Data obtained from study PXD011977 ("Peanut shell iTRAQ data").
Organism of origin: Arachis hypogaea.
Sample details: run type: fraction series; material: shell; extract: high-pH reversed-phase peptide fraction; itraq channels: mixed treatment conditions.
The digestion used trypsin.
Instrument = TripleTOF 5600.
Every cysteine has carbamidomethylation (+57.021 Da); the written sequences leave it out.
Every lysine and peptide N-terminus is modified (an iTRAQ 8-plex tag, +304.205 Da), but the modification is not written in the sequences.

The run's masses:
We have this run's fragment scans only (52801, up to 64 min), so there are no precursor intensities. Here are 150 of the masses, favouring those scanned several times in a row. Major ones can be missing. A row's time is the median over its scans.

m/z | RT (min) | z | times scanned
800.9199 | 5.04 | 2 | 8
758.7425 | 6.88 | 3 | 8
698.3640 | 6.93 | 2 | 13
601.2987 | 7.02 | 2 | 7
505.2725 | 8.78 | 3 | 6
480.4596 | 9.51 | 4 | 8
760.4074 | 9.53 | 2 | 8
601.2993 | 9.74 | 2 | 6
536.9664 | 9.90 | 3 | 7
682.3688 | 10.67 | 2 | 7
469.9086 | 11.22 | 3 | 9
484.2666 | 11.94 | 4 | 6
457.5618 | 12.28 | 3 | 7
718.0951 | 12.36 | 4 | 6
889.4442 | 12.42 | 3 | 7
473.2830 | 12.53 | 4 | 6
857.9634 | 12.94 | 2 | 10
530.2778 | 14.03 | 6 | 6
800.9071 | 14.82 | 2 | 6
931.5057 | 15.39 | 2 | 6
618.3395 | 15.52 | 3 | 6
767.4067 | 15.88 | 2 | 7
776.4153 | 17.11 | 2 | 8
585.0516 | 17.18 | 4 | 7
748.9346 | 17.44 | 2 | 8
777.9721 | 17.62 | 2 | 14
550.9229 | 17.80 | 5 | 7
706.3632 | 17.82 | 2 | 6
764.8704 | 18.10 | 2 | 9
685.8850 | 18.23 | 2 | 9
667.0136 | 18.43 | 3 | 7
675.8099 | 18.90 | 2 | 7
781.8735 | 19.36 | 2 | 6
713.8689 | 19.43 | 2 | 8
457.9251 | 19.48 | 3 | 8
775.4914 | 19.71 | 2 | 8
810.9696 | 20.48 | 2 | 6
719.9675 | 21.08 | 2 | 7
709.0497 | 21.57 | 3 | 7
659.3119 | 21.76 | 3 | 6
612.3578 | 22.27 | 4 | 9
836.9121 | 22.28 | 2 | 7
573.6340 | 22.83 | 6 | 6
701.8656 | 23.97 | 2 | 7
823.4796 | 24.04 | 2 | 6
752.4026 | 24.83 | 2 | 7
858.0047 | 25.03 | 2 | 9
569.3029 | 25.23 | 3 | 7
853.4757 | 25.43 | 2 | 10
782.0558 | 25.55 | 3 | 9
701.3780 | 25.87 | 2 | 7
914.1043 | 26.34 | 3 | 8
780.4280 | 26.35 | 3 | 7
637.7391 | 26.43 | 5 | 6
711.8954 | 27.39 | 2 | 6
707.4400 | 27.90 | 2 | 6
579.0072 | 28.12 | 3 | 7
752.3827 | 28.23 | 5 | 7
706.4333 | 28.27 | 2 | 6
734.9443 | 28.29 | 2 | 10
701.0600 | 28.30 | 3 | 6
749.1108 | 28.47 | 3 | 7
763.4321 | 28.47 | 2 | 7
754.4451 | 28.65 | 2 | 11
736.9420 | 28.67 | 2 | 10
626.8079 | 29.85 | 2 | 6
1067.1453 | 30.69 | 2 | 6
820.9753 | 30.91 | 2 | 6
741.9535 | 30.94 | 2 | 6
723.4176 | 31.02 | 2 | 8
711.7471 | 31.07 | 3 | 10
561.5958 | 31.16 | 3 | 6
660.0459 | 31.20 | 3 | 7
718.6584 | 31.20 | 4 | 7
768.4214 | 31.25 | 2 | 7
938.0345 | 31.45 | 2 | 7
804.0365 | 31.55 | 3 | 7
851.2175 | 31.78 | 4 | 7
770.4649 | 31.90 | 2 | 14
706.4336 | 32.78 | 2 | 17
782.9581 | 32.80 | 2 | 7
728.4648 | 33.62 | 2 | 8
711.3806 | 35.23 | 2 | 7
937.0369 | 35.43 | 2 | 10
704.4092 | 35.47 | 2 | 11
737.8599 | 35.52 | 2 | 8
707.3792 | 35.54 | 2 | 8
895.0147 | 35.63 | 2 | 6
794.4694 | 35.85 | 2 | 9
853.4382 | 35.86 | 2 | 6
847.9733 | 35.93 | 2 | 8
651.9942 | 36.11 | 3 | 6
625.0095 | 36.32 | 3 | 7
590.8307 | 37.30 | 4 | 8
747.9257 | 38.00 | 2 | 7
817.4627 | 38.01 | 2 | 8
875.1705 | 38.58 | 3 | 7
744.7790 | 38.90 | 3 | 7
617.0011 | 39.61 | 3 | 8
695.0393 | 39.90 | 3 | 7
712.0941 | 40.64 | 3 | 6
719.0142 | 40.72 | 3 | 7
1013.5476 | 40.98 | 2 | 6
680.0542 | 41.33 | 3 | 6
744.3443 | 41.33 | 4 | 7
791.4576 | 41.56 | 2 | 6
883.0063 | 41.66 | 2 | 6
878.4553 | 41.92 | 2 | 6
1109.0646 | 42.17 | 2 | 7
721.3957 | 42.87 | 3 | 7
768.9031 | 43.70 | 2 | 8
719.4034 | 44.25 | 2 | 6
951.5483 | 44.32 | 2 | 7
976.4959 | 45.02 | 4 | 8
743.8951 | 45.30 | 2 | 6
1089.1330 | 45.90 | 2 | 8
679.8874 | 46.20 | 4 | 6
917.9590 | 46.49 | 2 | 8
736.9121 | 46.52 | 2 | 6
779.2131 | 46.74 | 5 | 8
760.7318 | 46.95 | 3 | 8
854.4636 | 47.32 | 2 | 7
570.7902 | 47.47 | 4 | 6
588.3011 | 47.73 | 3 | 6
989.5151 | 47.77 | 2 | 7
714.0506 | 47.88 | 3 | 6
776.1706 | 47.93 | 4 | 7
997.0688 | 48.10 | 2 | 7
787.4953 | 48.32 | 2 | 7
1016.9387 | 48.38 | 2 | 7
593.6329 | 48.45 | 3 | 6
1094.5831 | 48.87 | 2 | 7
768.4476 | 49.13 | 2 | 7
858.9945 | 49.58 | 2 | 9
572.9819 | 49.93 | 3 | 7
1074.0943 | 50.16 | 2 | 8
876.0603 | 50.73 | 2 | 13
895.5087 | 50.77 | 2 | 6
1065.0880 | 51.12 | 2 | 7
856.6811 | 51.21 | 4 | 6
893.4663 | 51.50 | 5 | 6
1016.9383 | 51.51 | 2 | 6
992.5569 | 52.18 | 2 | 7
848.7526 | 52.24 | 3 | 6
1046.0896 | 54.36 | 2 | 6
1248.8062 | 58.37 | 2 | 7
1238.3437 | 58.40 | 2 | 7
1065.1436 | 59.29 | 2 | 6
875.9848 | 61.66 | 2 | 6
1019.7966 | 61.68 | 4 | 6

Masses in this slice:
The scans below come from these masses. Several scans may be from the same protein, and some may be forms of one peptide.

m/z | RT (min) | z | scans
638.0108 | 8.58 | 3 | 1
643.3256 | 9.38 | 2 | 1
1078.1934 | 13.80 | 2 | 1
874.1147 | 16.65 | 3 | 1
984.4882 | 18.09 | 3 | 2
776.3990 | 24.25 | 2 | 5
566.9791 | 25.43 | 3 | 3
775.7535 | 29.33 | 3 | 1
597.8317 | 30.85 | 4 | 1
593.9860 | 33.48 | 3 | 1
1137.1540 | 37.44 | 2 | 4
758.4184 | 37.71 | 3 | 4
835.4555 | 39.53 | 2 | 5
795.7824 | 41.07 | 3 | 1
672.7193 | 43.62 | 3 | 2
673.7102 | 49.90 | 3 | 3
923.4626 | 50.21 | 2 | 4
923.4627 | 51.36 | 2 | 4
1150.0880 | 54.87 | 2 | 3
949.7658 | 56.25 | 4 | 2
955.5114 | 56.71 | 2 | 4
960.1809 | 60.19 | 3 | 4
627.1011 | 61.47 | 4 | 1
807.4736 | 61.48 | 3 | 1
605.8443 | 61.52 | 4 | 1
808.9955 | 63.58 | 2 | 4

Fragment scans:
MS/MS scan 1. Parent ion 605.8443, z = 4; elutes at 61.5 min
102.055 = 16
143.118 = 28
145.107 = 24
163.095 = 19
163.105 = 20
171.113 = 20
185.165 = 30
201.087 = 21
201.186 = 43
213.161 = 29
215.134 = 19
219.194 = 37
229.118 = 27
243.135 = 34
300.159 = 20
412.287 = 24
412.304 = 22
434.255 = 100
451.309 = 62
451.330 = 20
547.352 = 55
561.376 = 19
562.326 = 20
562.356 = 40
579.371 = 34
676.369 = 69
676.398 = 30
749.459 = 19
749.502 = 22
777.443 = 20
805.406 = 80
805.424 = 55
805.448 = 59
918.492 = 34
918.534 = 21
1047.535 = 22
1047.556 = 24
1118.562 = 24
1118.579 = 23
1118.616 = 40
Peaks accounted for: y1+ (451.309); y2+ (579.371); b1+ (434.255); b3+ (676.369); b4+ (805.424); b5+ (918.492); b6+ (1047.556); b7+ (1118.579); y2-NH3+ (562.356); E immonium (102.055)
Call: ELEELEAVLVELGLQK [90%]
From: Uncharacterized protein (Ahy_A01g000346, A0A445EJZ3)

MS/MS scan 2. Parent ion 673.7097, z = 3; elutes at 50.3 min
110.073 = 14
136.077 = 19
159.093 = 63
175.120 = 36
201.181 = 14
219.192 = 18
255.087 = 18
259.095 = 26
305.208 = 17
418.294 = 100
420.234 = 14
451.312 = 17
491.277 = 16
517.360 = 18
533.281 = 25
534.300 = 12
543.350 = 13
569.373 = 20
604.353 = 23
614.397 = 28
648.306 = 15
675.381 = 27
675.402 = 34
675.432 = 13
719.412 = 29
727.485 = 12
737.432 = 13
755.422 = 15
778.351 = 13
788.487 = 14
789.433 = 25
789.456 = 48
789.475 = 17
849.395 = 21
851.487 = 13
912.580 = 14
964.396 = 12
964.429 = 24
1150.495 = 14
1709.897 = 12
Peaks accounted for: y1+ (175.120); y5+ (569.373); y7+ (789.456); b1+ (420.234); b2+ (491.277); b3+ (604.353); b4+ (675.402); b5+ (788.487); Y immonium (136.077)
Call: DALAIAEEIGYPVVVR [99%]
From: Carbamoyl phosphate synthase arginine-specific large chain, chloroplastic (Ahy_B08g094124, A0A444Y823)

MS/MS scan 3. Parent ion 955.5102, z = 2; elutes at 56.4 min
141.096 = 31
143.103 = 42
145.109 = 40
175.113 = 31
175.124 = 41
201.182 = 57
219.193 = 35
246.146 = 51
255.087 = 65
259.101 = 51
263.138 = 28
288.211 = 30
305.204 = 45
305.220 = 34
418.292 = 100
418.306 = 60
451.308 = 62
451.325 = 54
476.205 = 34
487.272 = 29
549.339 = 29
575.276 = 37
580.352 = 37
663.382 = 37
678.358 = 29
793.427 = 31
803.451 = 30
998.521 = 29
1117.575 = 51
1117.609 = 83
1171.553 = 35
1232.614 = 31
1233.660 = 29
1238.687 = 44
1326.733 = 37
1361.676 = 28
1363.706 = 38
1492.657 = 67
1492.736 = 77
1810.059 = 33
Peaks accounted for: y9+ (1117.609); y10+ (1232.614); y11+ (1361.676); y12+ (1492.736); b1+ (418.292); b2+ (549.339); b9+ (1363.706)
Call: LMEDTENLLMQIR [90%]
From: NAB domain-containing protein (Ahy_A03g012801, A0A445DUA0)

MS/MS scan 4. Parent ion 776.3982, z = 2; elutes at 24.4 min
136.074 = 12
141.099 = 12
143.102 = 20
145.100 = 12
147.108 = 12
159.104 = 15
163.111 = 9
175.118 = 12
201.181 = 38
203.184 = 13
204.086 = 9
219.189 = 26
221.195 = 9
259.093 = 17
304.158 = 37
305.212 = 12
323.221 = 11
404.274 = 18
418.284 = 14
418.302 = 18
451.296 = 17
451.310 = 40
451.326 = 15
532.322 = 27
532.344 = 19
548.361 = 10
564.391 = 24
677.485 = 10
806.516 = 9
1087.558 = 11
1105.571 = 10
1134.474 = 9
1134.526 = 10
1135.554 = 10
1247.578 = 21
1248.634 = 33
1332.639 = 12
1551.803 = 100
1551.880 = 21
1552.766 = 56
Peaks accounted for: y1+ (175.118); y2+ (304.158); y9+ (1134.526); b1+ (418.302); b8+ (1248.634); precursor+ (1551.803); whole tag (305.212)
Call: LALCEELDER [90%]
From: DUF7906 domain-containing protein (Ahy_A05g023431, A0A445D3H3)

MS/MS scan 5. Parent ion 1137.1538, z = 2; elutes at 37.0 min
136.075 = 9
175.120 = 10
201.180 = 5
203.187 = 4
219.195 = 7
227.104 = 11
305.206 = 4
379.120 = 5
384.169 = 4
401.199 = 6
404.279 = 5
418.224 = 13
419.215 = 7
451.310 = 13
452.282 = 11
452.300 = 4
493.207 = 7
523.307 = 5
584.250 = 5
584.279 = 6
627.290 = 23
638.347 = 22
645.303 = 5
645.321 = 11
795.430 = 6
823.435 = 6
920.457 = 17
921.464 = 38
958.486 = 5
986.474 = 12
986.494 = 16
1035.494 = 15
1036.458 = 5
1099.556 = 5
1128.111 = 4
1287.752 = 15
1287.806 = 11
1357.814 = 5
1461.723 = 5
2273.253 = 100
Peaks accounted for: y1+ (451.310); y9+ (1287.806); b1+ (452.282); b3+ (638.347); b6+ (823.435); b7+ (986.494); a6+ (795.430); precursor-H2O++ (1128.111); Y immonium (136.075)
Call: FAN(+0.98)GGAYPPDLSLITK [45%] or another sequence or form [55%]
From: Cytochrome c domain-containing protein (Ahy_A01g004046, A0A445EV57), if the peptide is right

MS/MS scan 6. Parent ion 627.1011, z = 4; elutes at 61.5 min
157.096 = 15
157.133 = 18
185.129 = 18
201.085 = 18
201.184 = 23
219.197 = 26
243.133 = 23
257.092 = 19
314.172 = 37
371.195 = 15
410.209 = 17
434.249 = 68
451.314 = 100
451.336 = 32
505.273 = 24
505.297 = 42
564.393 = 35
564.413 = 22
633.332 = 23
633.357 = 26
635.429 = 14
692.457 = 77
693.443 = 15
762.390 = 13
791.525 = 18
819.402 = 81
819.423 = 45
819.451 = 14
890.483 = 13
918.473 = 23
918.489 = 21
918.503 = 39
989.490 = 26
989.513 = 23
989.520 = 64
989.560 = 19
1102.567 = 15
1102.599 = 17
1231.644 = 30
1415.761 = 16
Peaks accounted for: y1+ (451.314); y2+ (564.393); y3+ (635.429); y4+ (692.457); y5+ (791.525); b1+ (434.249); b2+ (505.297); b3+ (633.357); b4+ (762.390); b5+ (819.423); b6+ (918.489); b7+ (989.520); b8+ (1102.599); b9+ (1231.644); b11+ (1415.761); a6+ (890.483); GV internal (157.096); AI-CO internal (157.133); AI internal (185.129); AE internal (201.085); IE internal (243.133); AIE internal (314.172)
Call: EAQEGVAIEIAEAVVGALK [99%]
From: D-3-phosphoglycerate dehydrogenase (Ahy_B09g099960, A0A444XV99)

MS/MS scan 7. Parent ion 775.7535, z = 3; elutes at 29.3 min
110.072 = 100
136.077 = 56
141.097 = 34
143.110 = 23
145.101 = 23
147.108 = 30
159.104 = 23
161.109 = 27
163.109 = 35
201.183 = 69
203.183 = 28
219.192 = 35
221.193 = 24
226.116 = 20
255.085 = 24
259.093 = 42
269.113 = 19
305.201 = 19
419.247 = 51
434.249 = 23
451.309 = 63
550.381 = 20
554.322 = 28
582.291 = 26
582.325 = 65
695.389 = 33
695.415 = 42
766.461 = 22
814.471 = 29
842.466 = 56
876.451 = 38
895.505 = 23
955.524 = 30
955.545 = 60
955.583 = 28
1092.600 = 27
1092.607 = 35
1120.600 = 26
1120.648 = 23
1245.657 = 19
Peaks accounted for: y1+ (451.309); y2+ (550.381); y4+ (766.461); y5+ (895.505); y7+ (1120.600); b1+ (419.247); b2+ (582.325); b3+ (695.415); b4+ (842.466); b5+ (955.545); b6+ (1092.607); a2+ (554.322); a4+ (814.471); PQ internal (226.116); H immonium (110.072); Y immonium (136.077)
Call: NYIFLHIPQESEVK [99%]
From: Protein RAE1 (Ahy_B09g094649, A0A444XBW7)

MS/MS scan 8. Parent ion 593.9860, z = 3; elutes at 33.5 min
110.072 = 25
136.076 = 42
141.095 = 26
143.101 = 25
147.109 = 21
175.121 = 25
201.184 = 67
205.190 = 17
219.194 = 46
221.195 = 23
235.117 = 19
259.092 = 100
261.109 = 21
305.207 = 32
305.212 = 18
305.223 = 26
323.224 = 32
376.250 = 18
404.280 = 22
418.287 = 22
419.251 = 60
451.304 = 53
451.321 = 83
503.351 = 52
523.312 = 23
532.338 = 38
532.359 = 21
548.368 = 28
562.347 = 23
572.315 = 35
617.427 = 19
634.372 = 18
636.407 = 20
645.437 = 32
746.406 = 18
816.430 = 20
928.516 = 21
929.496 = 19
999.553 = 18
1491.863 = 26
Peaks accounted for: nothing assigned
Call: no reliable match

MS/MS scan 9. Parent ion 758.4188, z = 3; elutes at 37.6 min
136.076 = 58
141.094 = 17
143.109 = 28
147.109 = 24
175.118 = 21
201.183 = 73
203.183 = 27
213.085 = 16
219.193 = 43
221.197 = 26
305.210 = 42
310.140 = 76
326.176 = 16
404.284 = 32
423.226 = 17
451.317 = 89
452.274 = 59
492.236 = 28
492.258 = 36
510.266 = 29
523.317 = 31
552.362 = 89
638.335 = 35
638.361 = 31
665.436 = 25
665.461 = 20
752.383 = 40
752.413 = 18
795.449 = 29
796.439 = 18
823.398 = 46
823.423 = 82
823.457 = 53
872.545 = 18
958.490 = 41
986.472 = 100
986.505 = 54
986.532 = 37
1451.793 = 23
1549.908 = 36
Peaks accounted for: y1+ (451.317); y2+ (552.362); y3+ (665.461); b1+ (452.274); b2+ (523.317); b3+ (638.335); b5+ (752.383); b6+ (823.423); b7+ (986.472); a7+ (958.490); precursor-H2O+++ (752.413); PPD internal (310.140); Y immonium (136.076); whole tag (305.210)
Call: FAN(+0.98)GGAYPPDLSLITK [99%]
From: Cytochrome c domain-containing protein (Ahy_A01g004046, A0A445EV57)

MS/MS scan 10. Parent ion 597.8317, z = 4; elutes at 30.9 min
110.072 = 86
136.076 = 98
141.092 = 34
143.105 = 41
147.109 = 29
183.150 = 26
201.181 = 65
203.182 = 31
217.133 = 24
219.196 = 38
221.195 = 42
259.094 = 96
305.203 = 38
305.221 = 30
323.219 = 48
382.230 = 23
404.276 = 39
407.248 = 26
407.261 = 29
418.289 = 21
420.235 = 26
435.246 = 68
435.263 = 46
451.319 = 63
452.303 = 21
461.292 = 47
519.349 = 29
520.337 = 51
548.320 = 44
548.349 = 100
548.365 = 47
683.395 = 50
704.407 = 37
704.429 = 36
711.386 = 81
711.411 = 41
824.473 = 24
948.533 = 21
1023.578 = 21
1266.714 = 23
Peaks accounted for: y1+ (451.319); y2+ (548.365); y4+ (824.473); b1+ (420.235)
Call: DAVINSSSPIQFEFPK as its M+1 isotope [25%] or ASALNYTIAGNIAN(-17.03)YLK [15%] or ASALNYTIAGN(-17.03)IANYLK [5%] or another sequence or form [55%]

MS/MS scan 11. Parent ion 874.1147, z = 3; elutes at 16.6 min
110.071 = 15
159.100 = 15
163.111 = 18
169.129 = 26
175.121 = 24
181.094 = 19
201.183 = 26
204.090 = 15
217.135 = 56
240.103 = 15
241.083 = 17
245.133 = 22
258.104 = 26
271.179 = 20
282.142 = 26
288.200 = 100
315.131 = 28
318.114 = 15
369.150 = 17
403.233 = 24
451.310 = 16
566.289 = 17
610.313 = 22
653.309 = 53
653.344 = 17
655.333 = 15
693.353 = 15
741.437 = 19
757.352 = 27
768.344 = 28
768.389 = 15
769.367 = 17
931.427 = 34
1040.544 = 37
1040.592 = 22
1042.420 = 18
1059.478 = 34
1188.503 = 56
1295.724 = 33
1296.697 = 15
Peaks accounted for: y1+ (175.121); y7+ (741.437); y10+ (1040.592); y13+ (1295.724); b3+ (610.313); b4+ (757.352); y21-H2O++ (1040.544)
Call: SMSM(+15.99)PATPTTPGTPTTPLSATPR [50%] or SM(+15.99)SMPATPTTPGTPTTPLSATPR [10%] or another sequence or form [40%]
Positional isomers that this scan does not fully resolve.
From: Auxin-repressed protein (Ahy_A03g011537, A0A445DR17), if the peptide is right

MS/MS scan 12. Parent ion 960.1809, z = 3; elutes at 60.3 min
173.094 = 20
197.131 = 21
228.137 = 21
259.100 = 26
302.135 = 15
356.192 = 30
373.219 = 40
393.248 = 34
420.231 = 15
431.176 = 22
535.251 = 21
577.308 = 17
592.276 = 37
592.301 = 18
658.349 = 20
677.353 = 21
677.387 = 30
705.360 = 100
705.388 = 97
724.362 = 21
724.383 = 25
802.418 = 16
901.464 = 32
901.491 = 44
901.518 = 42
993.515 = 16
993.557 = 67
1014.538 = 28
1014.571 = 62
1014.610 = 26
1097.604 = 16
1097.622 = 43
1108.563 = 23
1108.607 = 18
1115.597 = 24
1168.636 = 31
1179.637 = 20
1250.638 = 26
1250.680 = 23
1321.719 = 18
Peaks accounted for: y3+ (373.219); y5+ (577.308); y6+ (724.383); y9+ (993.557); y10+ (1108.563); y11+ (1179.637); y12+ (1250.638); b4+ (705.360); b5+ (802.418); b6+ (901.491); b7+ (1014.571); y3-NH3+ (356.192); b8-H2O+ (1097.622); b9-H2O+ (1168.636); TAE internal (302.135); TAEE internal (431.176)
Call: DDGIPVITAEELAAADGVLFGFPTR [90%]
From: NAD(P)H dehydrogenase (quinone) (Ahy_Scaffold1g106808, A0A444WS95)

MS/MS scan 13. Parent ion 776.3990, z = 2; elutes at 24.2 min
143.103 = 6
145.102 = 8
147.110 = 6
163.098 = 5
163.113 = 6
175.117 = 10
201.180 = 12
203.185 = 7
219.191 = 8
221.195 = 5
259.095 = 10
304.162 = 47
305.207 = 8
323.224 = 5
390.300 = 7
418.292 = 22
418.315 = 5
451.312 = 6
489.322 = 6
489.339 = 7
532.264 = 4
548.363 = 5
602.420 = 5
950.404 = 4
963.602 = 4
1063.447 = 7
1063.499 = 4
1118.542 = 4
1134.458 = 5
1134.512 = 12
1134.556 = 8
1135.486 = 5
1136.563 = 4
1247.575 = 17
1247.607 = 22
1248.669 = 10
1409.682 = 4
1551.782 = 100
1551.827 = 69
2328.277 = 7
The same precursor as scan 4 and at about the same time. Recurring here: that scan's b1+, y1+, y2+ and y9+.
Peaks accounted for: y1+ (175.117); y2+ (304.162); y4+ (532.264); y7+ (950.404); y9+ (1134.512); b1+ (418.292); b2+ (489.339); b3+ (602.420); b8+ (1248.669); a1+ (390.300)
Call: LALCEELDER [99%]
From: DUF7906 domain-containing protein (Ahy_A05g023431, A0A445D3H3)

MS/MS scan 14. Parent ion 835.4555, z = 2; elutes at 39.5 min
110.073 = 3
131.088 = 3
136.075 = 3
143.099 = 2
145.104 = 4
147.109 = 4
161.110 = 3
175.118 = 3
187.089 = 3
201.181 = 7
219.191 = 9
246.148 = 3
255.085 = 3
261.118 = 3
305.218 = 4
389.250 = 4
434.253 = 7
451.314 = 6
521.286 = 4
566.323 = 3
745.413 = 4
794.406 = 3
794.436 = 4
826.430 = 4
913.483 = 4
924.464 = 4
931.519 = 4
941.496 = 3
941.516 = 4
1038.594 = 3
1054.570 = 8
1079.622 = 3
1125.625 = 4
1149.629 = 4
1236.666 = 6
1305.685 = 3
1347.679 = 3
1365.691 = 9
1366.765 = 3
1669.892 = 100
Peaks accounted for: y1+ (175.118); y3+ (389.250); y6+ (745.413); y8+ (931.519); y10+ (1149.629); y11+ (1236.666); b1+ (434.253); b2+ (521.286); b5+ (826.430); b7+ (1038.594); b10-NH3+ (1365.691); precursor+ (1669.892)
Call: ESAFSVIQDTLR [99%]
From: NAB domain-containing protein (Ahy_A03g012801, A0A445DUA0)

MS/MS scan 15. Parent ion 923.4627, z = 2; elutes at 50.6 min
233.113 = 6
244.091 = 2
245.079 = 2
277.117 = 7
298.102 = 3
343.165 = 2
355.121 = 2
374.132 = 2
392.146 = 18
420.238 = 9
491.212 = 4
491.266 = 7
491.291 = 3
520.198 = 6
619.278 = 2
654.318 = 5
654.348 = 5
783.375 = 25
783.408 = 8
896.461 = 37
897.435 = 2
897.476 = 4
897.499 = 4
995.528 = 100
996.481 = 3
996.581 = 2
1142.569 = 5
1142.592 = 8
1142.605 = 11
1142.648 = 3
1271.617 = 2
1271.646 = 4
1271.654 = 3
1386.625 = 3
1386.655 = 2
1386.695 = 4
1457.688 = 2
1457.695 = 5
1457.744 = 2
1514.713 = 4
Peaks accounted for: y2+ (233.113); b1+ (420.238); b2+ (491.266); b3+ (654.348); b4+ (783.375); b5+ (896.461); b6+ (995.528); b7+ (1142.605); b8+ (1271.646); b9+ (1386.655); b10+ (1457.695); b11+ (1514.713); DAG internal (244.091); FE internal (277.117); FED-H2O internal (374.132); FED internal (392.146); VFED internal (491.212)
Call: DAYELVFEDAGVVD [99%]
From: Uncharacterized protein (Ahy_A05g023774, A0A445D4G8)

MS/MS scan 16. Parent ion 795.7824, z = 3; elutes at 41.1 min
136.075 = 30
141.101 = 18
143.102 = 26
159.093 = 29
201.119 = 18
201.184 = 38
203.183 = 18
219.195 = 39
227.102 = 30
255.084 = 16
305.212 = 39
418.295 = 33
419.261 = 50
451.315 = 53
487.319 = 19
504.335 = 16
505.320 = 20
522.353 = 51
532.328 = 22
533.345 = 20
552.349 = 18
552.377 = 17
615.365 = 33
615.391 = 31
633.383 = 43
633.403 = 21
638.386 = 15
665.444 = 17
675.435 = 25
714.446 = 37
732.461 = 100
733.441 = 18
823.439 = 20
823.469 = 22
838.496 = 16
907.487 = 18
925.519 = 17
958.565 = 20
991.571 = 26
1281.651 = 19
Peaks accounted for: y1+ (451.315); y3+ (665.444); y6+ (991.571); b1+ (418.295); b2+ (505.320); b4+ (675.435); b5+ (838.496); b6+ (925.519); b2-H2O+ (487.319); Y immonium (136.075); whole tag (305.212)
Call: LSIGYSLDQIPNDITK [99%]
From: a variant or close relative of Carbamoyl phosphate synthase arginine-specific large chain, chloroplastic (Ahy_B08g094124, A0A444Y823)

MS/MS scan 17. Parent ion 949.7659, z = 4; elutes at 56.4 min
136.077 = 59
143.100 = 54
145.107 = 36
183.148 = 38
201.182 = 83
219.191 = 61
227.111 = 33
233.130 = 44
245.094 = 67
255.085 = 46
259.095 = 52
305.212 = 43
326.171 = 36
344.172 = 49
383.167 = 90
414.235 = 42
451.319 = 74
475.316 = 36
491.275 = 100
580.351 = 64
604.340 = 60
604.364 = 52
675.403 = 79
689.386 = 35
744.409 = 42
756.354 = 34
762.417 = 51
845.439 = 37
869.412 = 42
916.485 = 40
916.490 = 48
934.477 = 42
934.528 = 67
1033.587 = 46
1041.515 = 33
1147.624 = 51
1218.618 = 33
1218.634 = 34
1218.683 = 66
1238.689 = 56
Peaks accounted for: y1+ (451.319); y2+ (580.351); y8+ (1238.689); b2+ (491.275); b3+ (604.364); b4+ (675.403); b5+ (762.417); b7+ (934.528); b8+ (1033.587); b9+ (1147.624); b10+ (1218.683); b5-H2O+ (744.409); b7-H2O+ (916.490); PM(+15.99) internal (245.094); Y immonium (136.077); whole tag (305.212)
Call: GELASTAVNAPM(+15.99)VPSEVLTELQPYVDLAEK [90%]
From: D-3-phosphoglycerate dehydrogenase (Ahy_B09g099960, A0A444XV99)

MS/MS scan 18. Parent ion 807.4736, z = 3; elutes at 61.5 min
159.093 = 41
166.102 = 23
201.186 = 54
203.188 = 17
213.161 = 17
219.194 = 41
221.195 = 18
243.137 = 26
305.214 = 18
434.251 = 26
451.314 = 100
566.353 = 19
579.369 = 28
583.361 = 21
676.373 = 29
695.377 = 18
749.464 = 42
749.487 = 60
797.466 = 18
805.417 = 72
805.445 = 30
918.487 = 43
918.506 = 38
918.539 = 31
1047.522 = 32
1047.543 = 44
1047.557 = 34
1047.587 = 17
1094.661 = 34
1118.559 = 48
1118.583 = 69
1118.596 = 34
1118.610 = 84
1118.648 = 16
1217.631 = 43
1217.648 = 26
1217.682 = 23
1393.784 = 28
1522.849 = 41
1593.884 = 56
The same neutral mass as scan 1, in a different charge state and at about the same time. Recurring here: that scan's b1+, b3+, b4+, b5+, b6+, b7+, y1+ and y2+.
Peaks accounted for: y1+ (451.314); y2+ (579.369); y4+ (749.487); b1+ (434.251); b3+ (676.373); b4+ (805.417); b5+ (918.506); b6+ (1047.557); b7+ (1118.583); b8+ (1217.648)
Call: ELEELEAVLVELGLQK [99%]
From: Uncharacterized protein (Ahy_A01g000346, A0A445EJZ3)

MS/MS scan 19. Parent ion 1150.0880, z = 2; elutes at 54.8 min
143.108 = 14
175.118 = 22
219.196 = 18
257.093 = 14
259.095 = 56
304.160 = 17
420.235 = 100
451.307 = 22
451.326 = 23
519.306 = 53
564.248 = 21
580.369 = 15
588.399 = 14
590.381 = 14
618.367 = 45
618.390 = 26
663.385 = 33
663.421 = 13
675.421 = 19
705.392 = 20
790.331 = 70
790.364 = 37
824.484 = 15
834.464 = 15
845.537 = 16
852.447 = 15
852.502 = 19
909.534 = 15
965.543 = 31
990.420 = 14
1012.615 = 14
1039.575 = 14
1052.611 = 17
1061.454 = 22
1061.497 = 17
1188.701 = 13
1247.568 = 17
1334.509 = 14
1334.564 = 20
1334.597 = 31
Peaks accounted for: y1+ (175.118); y2+ (304.160); y4+ (564.248); y6+ (790.331); y8+ (990.420); y9+ (1061.454); y11+ (1334.564); b1+ (420.235); b2+ (519.306); b3+ (618.367); b6+ (965.543); b7+ (1052.611); b5-H2O+ (834.464); a3+ (590.381)
Call: DVVSFLSWAAEPEMEER [99%]
From: Cytochrome c domain-containing protein (Ahy_A01g004046, A0A445EV57)

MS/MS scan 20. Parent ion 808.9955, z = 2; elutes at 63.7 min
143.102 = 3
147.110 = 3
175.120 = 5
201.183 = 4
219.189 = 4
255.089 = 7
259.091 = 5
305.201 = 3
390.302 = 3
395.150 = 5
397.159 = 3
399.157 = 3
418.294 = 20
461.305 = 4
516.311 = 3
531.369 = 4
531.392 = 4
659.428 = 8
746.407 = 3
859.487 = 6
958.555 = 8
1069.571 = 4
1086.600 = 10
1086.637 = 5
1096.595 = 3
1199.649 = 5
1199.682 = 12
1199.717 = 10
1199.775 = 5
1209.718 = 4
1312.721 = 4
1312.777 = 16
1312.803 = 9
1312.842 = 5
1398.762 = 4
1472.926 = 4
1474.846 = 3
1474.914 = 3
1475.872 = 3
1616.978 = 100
Peaks accounted for: y1+ (175.120); y4+ (516.311); y6+ (746.407); y7+ (859.487); y8+ (958.555); y9+ (1086.600); y10+ (1199.682); b1+ (418.294); b2+ (531.369); b3+ (659.428); y9-NH3+ (1069.571); a1+ (390.302); precursor+ (1616.978)
Call: LIQVLTELVER [99%]
From: Tryptophan--tRNA ligase, cytoplasmic (Ahy_B09g095196, A0A444XDK3)

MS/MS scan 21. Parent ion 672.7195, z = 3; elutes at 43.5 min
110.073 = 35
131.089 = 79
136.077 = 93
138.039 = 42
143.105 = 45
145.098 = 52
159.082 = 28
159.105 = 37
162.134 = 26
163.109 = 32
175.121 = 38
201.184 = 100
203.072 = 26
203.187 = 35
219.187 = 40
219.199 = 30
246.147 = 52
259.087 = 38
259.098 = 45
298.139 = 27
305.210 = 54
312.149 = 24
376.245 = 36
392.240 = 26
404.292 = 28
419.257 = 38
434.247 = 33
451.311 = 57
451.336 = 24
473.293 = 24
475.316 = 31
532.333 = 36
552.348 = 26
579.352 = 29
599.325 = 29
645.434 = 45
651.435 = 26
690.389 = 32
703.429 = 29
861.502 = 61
Peaks accounted for: y1+ (451.311); y3+ (651.435); b1+ (376.245); b2+ (475.316); b4+ (703.429); b6+ (861.502); Y immonium (136.077); whole tag (305.210)
Call: AVIDSAYEVISLK [99%]
From: L-lactate dehydrogenase (Ahy_A01g002839, A0A445ERK3)

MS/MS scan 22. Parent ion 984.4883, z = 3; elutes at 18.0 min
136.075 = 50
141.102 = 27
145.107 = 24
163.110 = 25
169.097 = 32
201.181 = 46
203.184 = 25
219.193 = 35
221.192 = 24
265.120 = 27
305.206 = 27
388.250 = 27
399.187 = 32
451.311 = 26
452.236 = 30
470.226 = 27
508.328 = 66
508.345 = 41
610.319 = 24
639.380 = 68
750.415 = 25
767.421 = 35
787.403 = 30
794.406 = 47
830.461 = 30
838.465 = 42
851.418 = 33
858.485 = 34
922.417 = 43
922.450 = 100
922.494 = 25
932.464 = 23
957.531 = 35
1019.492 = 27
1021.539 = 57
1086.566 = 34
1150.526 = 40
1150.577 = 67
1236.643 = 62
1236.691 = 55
Peaks accounted for: y1+ (451.311); y2+ (508.345); y3+ (639.380); y5+ (838.465); y9+ (1236.643); b4+ (794.406); b5+ (851.418); b6+ (922.450); b7+ (1021.539); b8+ (1150.577); y4-NH3+ (750.415); y9-NH3++ (610.319); b7-CH4SO+ (957.531); b8-CH4SO+ (1086.566); PA-CO internal (141.102); PA internal (169.097); PATE internal (399.187); PATEA internal (470.226); Y immonium (136.075)
Call: M(+15.99)LNDGAVEYEDGTPATEAQMGK [90%]
From: a variant or close relative of Cytochrome c domain-containing protein (Ahy_A01g004046, A0A445EV57)

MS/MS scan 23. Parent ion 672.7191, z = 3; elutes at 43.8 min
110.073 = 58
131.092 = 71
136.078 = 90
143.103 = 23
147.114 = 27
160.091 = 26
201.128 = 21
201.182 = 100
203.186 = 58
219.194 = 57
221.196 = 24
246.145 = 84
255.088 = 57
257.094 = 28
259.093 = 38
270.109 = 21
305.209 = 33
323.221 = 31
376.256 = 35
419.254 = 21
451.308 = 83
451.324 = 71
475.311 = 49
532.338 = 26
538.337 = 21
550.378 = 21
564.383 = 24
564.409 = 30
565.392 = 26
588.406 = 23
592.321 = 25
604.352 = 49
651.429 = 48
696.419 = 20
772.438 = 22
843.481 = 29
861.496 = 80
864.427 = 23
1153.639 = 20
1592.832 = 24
The same precursor as scan 21 and at about the same time. Recurring here: that scan's b2+, b6+ and y3+.
Peaks accounted for: y1+ (451.324); y2+ (564.409); y3+ (651.429); b1+ (376.256); b2+ (475.311); b3+ (588.406); b6+ (861.496); b5-H2O+ (772.438); b6-H2O+ (843.481); Y immonium (136.078)
Call: AVIDSAYEVISLK [99%]
From: L-lactate dehydrogenase (Ahy_A01g002839, A0A445ERK3)

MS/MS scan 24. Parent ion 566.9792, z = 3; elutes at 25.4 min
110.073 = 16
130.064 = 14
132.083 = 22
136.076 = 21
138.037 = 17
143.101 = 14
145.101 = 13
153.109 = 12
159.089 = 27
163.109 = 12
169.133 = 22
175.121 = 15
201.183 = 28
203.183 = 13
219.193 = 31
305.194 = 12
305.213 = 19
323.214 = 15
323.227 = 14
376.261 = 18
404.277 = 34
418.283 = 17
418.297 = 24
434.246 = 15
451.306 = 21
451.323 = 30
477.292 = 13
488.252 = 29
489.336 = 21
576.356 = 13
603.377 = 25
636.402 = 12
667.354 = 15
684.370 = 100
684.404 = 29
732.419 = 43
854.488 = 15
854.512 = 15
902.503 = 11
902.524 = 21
Peaks accounted for: y1+ (451.323); y3++ (305.194); y5++ (434.246); whole tag (305.213)
Call: TPSIEEESAK [30%] or another sequence or form [70%]
From: Dof-type domain-containing protein (Ahy_B03g068863, A0A445AB16), if the peptide is right

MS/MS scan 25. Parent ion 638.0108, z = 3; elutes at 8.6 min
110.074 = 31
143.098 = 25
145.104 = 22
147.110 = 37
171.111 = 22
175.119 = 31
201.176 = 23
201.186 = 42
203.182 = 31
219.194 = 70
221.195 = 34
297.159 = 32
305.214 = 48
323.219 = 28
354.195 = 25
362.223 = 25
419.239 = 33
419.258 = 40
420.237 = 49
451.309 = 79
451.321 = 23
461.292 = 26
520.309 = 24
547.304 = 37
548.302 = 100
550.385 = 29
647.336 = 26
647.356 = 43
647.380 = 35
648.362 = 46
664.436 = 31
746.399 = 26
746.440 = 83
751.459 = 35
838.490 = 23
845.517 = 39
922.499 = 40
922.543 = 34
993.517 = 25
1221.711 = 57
Peaks accounted for: y1+ (451.321); y2+ (550.385); y3+ (664.436); y4+ (751.459); y5+ (838.490); b1+ (419.258); b2+ (548.302); b3+ (647.356); b4+ (746.440); b5+ (845.517); a2+ (520.309); whole tag (305.214)
Call: NEVVVDNSSNVK [99%]
From: Photolyase/cryptochrome alpha/beta domain-containing protein (Ahy_A09g043435, A0A445BIA0)

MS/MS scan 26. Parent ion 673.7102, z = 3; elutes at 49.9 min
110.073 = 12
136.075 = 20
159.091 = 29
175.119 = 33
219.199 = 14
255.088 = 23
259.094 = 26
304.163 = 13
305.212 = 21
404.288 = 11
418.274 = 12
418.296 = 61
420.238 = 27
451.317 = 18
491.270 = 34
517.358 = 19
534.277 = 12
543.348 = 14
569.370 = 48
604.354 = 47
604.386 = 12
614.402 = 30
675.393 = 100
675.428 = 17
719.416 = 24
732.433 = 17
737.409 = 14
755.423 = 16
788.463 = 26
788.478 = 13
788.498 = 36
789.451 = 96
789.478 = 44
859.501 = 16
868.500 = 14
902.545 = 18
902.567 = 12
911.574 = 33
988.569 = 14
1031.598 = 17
The same precursor as scan 2 and at about the same time. Shared peaks include that scan's b1+, b2+, b3+, b4+, b5+, y1+, y5+ and y7+.
Peaks accounted for: y1+ (175.119); y5+ (569.370); y6+ (732.433); y7+ (789.451); y8+ (902.545); y9+ (1031.598); b1+ (420.238); b2+ (491.270); b3+ (604.354); b4+ (675.393); b5+ (788.478); b6+ (859.501); b7+ (988.569); Y immonium (136.075); whole tag (305.212)
Call: DALAIAEEIGYPVVVR [99%]
From: Carbamoyl phosphate synthase arginine-specific large chain, chloroplastic (Ahy_B08g094124, A0A444Y823)

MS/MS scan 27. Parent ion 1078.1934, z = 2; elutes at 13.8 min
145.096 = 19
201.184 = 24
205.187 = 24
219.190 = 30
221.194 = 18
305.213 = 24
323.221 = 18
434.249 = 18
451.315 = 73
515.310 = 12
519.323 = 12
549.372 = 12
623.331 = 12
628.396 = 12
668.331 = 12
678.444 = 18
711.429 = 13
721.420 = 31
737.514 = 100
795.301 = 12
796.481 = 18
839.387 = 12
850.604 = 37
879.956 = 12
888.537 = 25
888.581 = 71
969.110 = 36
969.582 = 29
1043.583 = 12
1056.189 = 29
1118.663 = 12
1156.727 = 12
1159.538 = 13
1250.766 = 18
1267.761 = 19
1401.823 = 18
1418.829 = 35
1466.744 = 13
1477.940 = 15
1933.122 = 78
Peaks accounted for: y1+ (451.315); y3+ (678.444); y5+ (888.581); y10+ (1418.829); b1+ (737.514); b2+ (850.604); b6+ (1267.761); b8+ (1477.940); b9++ (796.481); y10-NH3+ (1401.823); b6-NH3+ (1250.766); whole tag (305.213)
Call: KITTSQPLNIK [95%]
From: Auxin-repressed protein (Ahy_A03g011537, A0A445DR17)

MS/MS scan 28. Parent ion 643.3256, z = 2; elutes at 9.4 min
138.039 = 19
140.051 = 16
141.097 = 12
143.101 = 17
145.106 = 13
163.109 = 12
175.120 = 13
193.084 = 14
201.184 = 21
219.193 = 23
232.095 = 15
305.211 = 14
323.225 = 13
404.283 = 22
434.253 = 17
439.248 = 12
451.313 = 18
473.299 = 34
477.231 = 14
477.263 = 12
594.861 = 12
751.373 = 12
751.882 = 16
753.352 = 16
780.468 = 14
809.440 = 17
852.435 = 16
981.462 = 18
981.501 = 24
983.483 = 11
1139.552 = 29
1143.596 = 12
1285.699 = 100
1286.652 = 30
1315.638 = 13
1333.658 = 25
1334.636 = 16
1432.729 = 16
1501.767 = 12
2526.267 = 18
Peaks accounted for: y1+ (175.120); y7+ (753.352); y8+ (852.435); b1+ (434.253); b4+ (809.440); b6+ (983.483)
Call: EVFESSAGR [90%]
From: D-3-phosphoglycerate dehydrogenase (Ahy_B09g099960, A0A444XV99)

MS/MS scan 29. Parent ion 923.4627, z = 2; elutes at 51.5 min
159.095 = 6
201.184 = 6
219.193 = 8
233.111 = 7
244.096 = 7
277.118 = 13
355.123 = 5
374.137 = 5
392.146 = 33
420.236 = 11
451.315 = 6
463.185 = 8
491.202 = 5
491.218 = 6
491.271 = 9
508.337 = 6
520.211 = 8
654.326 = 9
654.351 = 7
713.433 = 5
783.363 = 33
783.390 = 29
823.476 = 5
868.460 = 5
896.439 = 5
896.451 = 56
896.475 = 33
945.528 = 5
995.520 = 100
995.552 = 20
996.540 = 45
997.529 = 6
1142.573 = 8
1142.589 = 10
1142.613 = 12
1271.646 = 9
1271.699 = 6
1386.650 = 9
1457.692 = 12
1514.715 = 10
The same precursor as scan 15. Shared peaks include that scan's b5+, b6+, b7+, b8+, b9+, b10+, b11+ and y2+.
Peaks accounted for: y2+ (233.111); b1+ (420.236); b2+ (491.271); b3+ (654.351); b4+ (783.390); b5+ (896.475); b6+ (995.520); b7+ (1142.613); b8+ (1271.646); b9+ (1386.650); b10+ (1457.692); b11+ (1514.715); a5+ (868.460); FE internal (277.118)
Call: DAYELVFEDAGVVD [99%]
From: Uncharacterized protein (Ahy_A05g023774, A0A445D4G8)

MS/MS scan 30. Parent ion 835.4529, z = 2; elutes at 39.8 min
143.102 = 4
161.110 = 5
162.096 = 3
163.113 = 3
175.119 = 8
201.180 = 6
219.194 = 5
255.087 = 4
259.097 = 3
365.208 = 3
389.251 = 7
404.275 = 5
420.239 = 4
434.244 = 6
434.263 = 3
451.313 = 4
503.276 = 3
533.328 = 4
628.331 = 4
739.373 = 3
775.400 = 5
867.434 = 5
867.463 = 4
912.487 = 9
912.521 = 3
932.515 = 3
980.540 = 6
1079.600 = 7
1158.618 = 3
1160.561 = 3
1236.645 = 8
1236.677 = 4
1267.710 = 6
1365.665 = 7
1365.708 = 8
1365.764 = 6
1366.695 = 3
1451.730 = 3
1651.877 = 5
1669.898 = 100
Same precursor as scan 14 and at about the same time. Shared peaks include that scan's b1+, y1+, y3+ and y11+.
Peaks accounted for: y1+ (175.119); y3+ (389.251); y11+ (1236.645); b1+ (434.263); b2-H2O+ (503.276); b10-NH3+ (1365.665); precursor+ (1669.898)
Call: ESAFSVIQDTLR [90%]
From: NAB domain-containing protein (Ahy_A03g012801, A0A445DUA0)

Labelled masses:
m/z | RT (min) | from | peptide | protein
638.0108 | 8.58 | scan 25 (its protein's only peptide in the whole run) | NEVVVDNSSNVK | Photolyase/cryptochrome alpha/beta domain-containing protein (A0A445BIA0) (rests on one peptide)
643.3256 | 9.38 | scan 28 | EVFESSAGR | D-3-phosphoglycerate dehydrogenase (A0A444XV99)
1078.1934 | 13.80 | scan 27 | KITTSQPLNIK | Auxin-repressed protein (A0A445DR17)
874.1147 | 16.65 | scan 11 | SMSM(+15.99)PATPTTPGTPTTPLSATPR (only a guess) | Auxin-repressed protein (A0A445DR17), if the peptide is right
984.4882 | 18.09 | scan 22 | M(+15.99)LNDGAVEYEDGTPATEAQMGK | a variant or close relative of Cytochrome c domain-containing protein (A0A445EV57)
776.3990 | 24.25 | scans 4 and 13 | LALCEELDER | DUF7906 domain-containing protein (A0A445D3H3)
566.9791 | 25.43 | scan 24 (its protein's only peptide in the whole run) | TPSIEEESAK (only a guess) | Dof-type domain-containing protein (A0A445AB16), if the peptide is right (rests on one peptide)
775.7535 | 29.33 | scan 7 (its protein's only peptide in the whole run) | NYIFLHIPQESEVK | Protein RAE1 (A0A444XBW7) (rests on one peptide)
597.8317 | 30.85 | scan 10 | DAVINSSSPIQFEFPK as its M+1 isotope (only a guess) | -
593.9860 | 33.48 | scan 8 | unassigned | -
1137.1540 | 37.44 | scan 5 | FAN(+0.98)GGAYPPDLSLITK (only a guess) | Cytochrome c domain-containing protein (A0A445EV57), if the peptide is right
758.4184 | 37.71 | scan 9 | FAN(+0.98)GGAYPPDLSLITK | Cytochrome c domain-containing protein (A0A445EV57)
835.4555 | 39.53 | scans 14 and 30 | ESAFSVIQDTLR | NAB domain-containing protein (A0A445DUA0)
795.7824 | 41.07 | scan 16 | LSIGYSLDQIPNDITK | a variant or close relative of Carbamoyl phosphate synthase arginine-specific large chain, chloroplastic (A0A444Y823)
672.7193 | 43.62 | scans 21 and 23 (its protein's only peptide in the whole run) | AVIDSAYEVISLK | L-lactate dehydrogenase (A0A445ERK3) (rests on one peptide)
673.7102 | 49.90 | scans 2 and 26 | DALAIAEEIGYPVVVR | Carbamoyl phosphate synthase arginine-specific large chain, chloroplastic (A0A444Y823)
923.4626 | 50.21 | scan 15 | DAYELVFEDAGVVD | Uncharacterized protein (A0A445D4G8)
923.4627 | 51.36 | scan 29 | DAYELVFEDAGVVD | Uncharacterized protein (A0A445D4G8)
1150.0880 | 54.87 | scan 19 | DVVSFLSWAAEPEMEER | Cytochrome c domain-containing protein (A0A445EV57)
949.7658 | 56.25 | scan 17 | GELASTAVNAPM(+15.99)VPSEVLTELQPYVDLAEK | D-3-phosphoglycerate dehydrogenase (A0A444XV99)
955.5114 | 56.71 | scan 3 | LMEDTENLLMQIR | NAB domain-containing protein (A0A445DUA0)
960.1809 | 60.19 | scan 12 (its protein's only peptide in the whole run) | DDGIPVITAEELAAADGVLFGFPTR | NAD(P)H dehydrogenase (quinone) (A0A444WS95) (rests on one peptide)
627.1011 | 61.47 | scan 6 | EAQEGVAIEIAEAVVGALK | D-3-phosphoglycerate dehydrogenase (A0A444XV99)
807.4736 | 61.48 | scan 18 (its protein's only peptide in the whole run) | ELEELEAVLVELGLQK | Uncharacterized protein (A0A445EJZ3) (rests on one peptide)
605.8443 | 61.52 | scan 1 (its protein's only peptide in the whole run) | ELEELEAVLVELGLQK | Uncharacterized protein (A0A445EJZ3) (rests on one peptide)
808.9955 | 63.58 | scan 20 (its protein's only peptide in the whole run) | LIQVLTELVER | Tryptophan--tRNA ligase, cytoplasmic (A0A444XDK3) (rests on one peptide)

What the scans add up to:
- Scans 2, 16 and 26: 2 peptides of Carbamoyl phosphate synthase arginine-specific large chain, chloroplastic (Ahy_B08g094124, A0A444Y823) or of its close relatives.
- Scans 3, 14 and 30: 2 peptides of NAB domain-containing protein (Ahy_A03g012801, A0A445DUA0). These scans cover residues 722-734 and 786-797 of its 1275 residues.
- Scans 6, 17 and 28: 3 peptides of D-3-phosphoglycerate dehydrogenase (Ahy_B09g099960, A0A444XV99). These scans cover residues 112-120 and 342-390 of its 599 residues.
- Scans 9, 19 and 22: 3 peptides of Cytochrome c domain-containing protein (Ahy_A01g004046, A0A445EV57) or of its close relatives. Scan 5 may belong here too.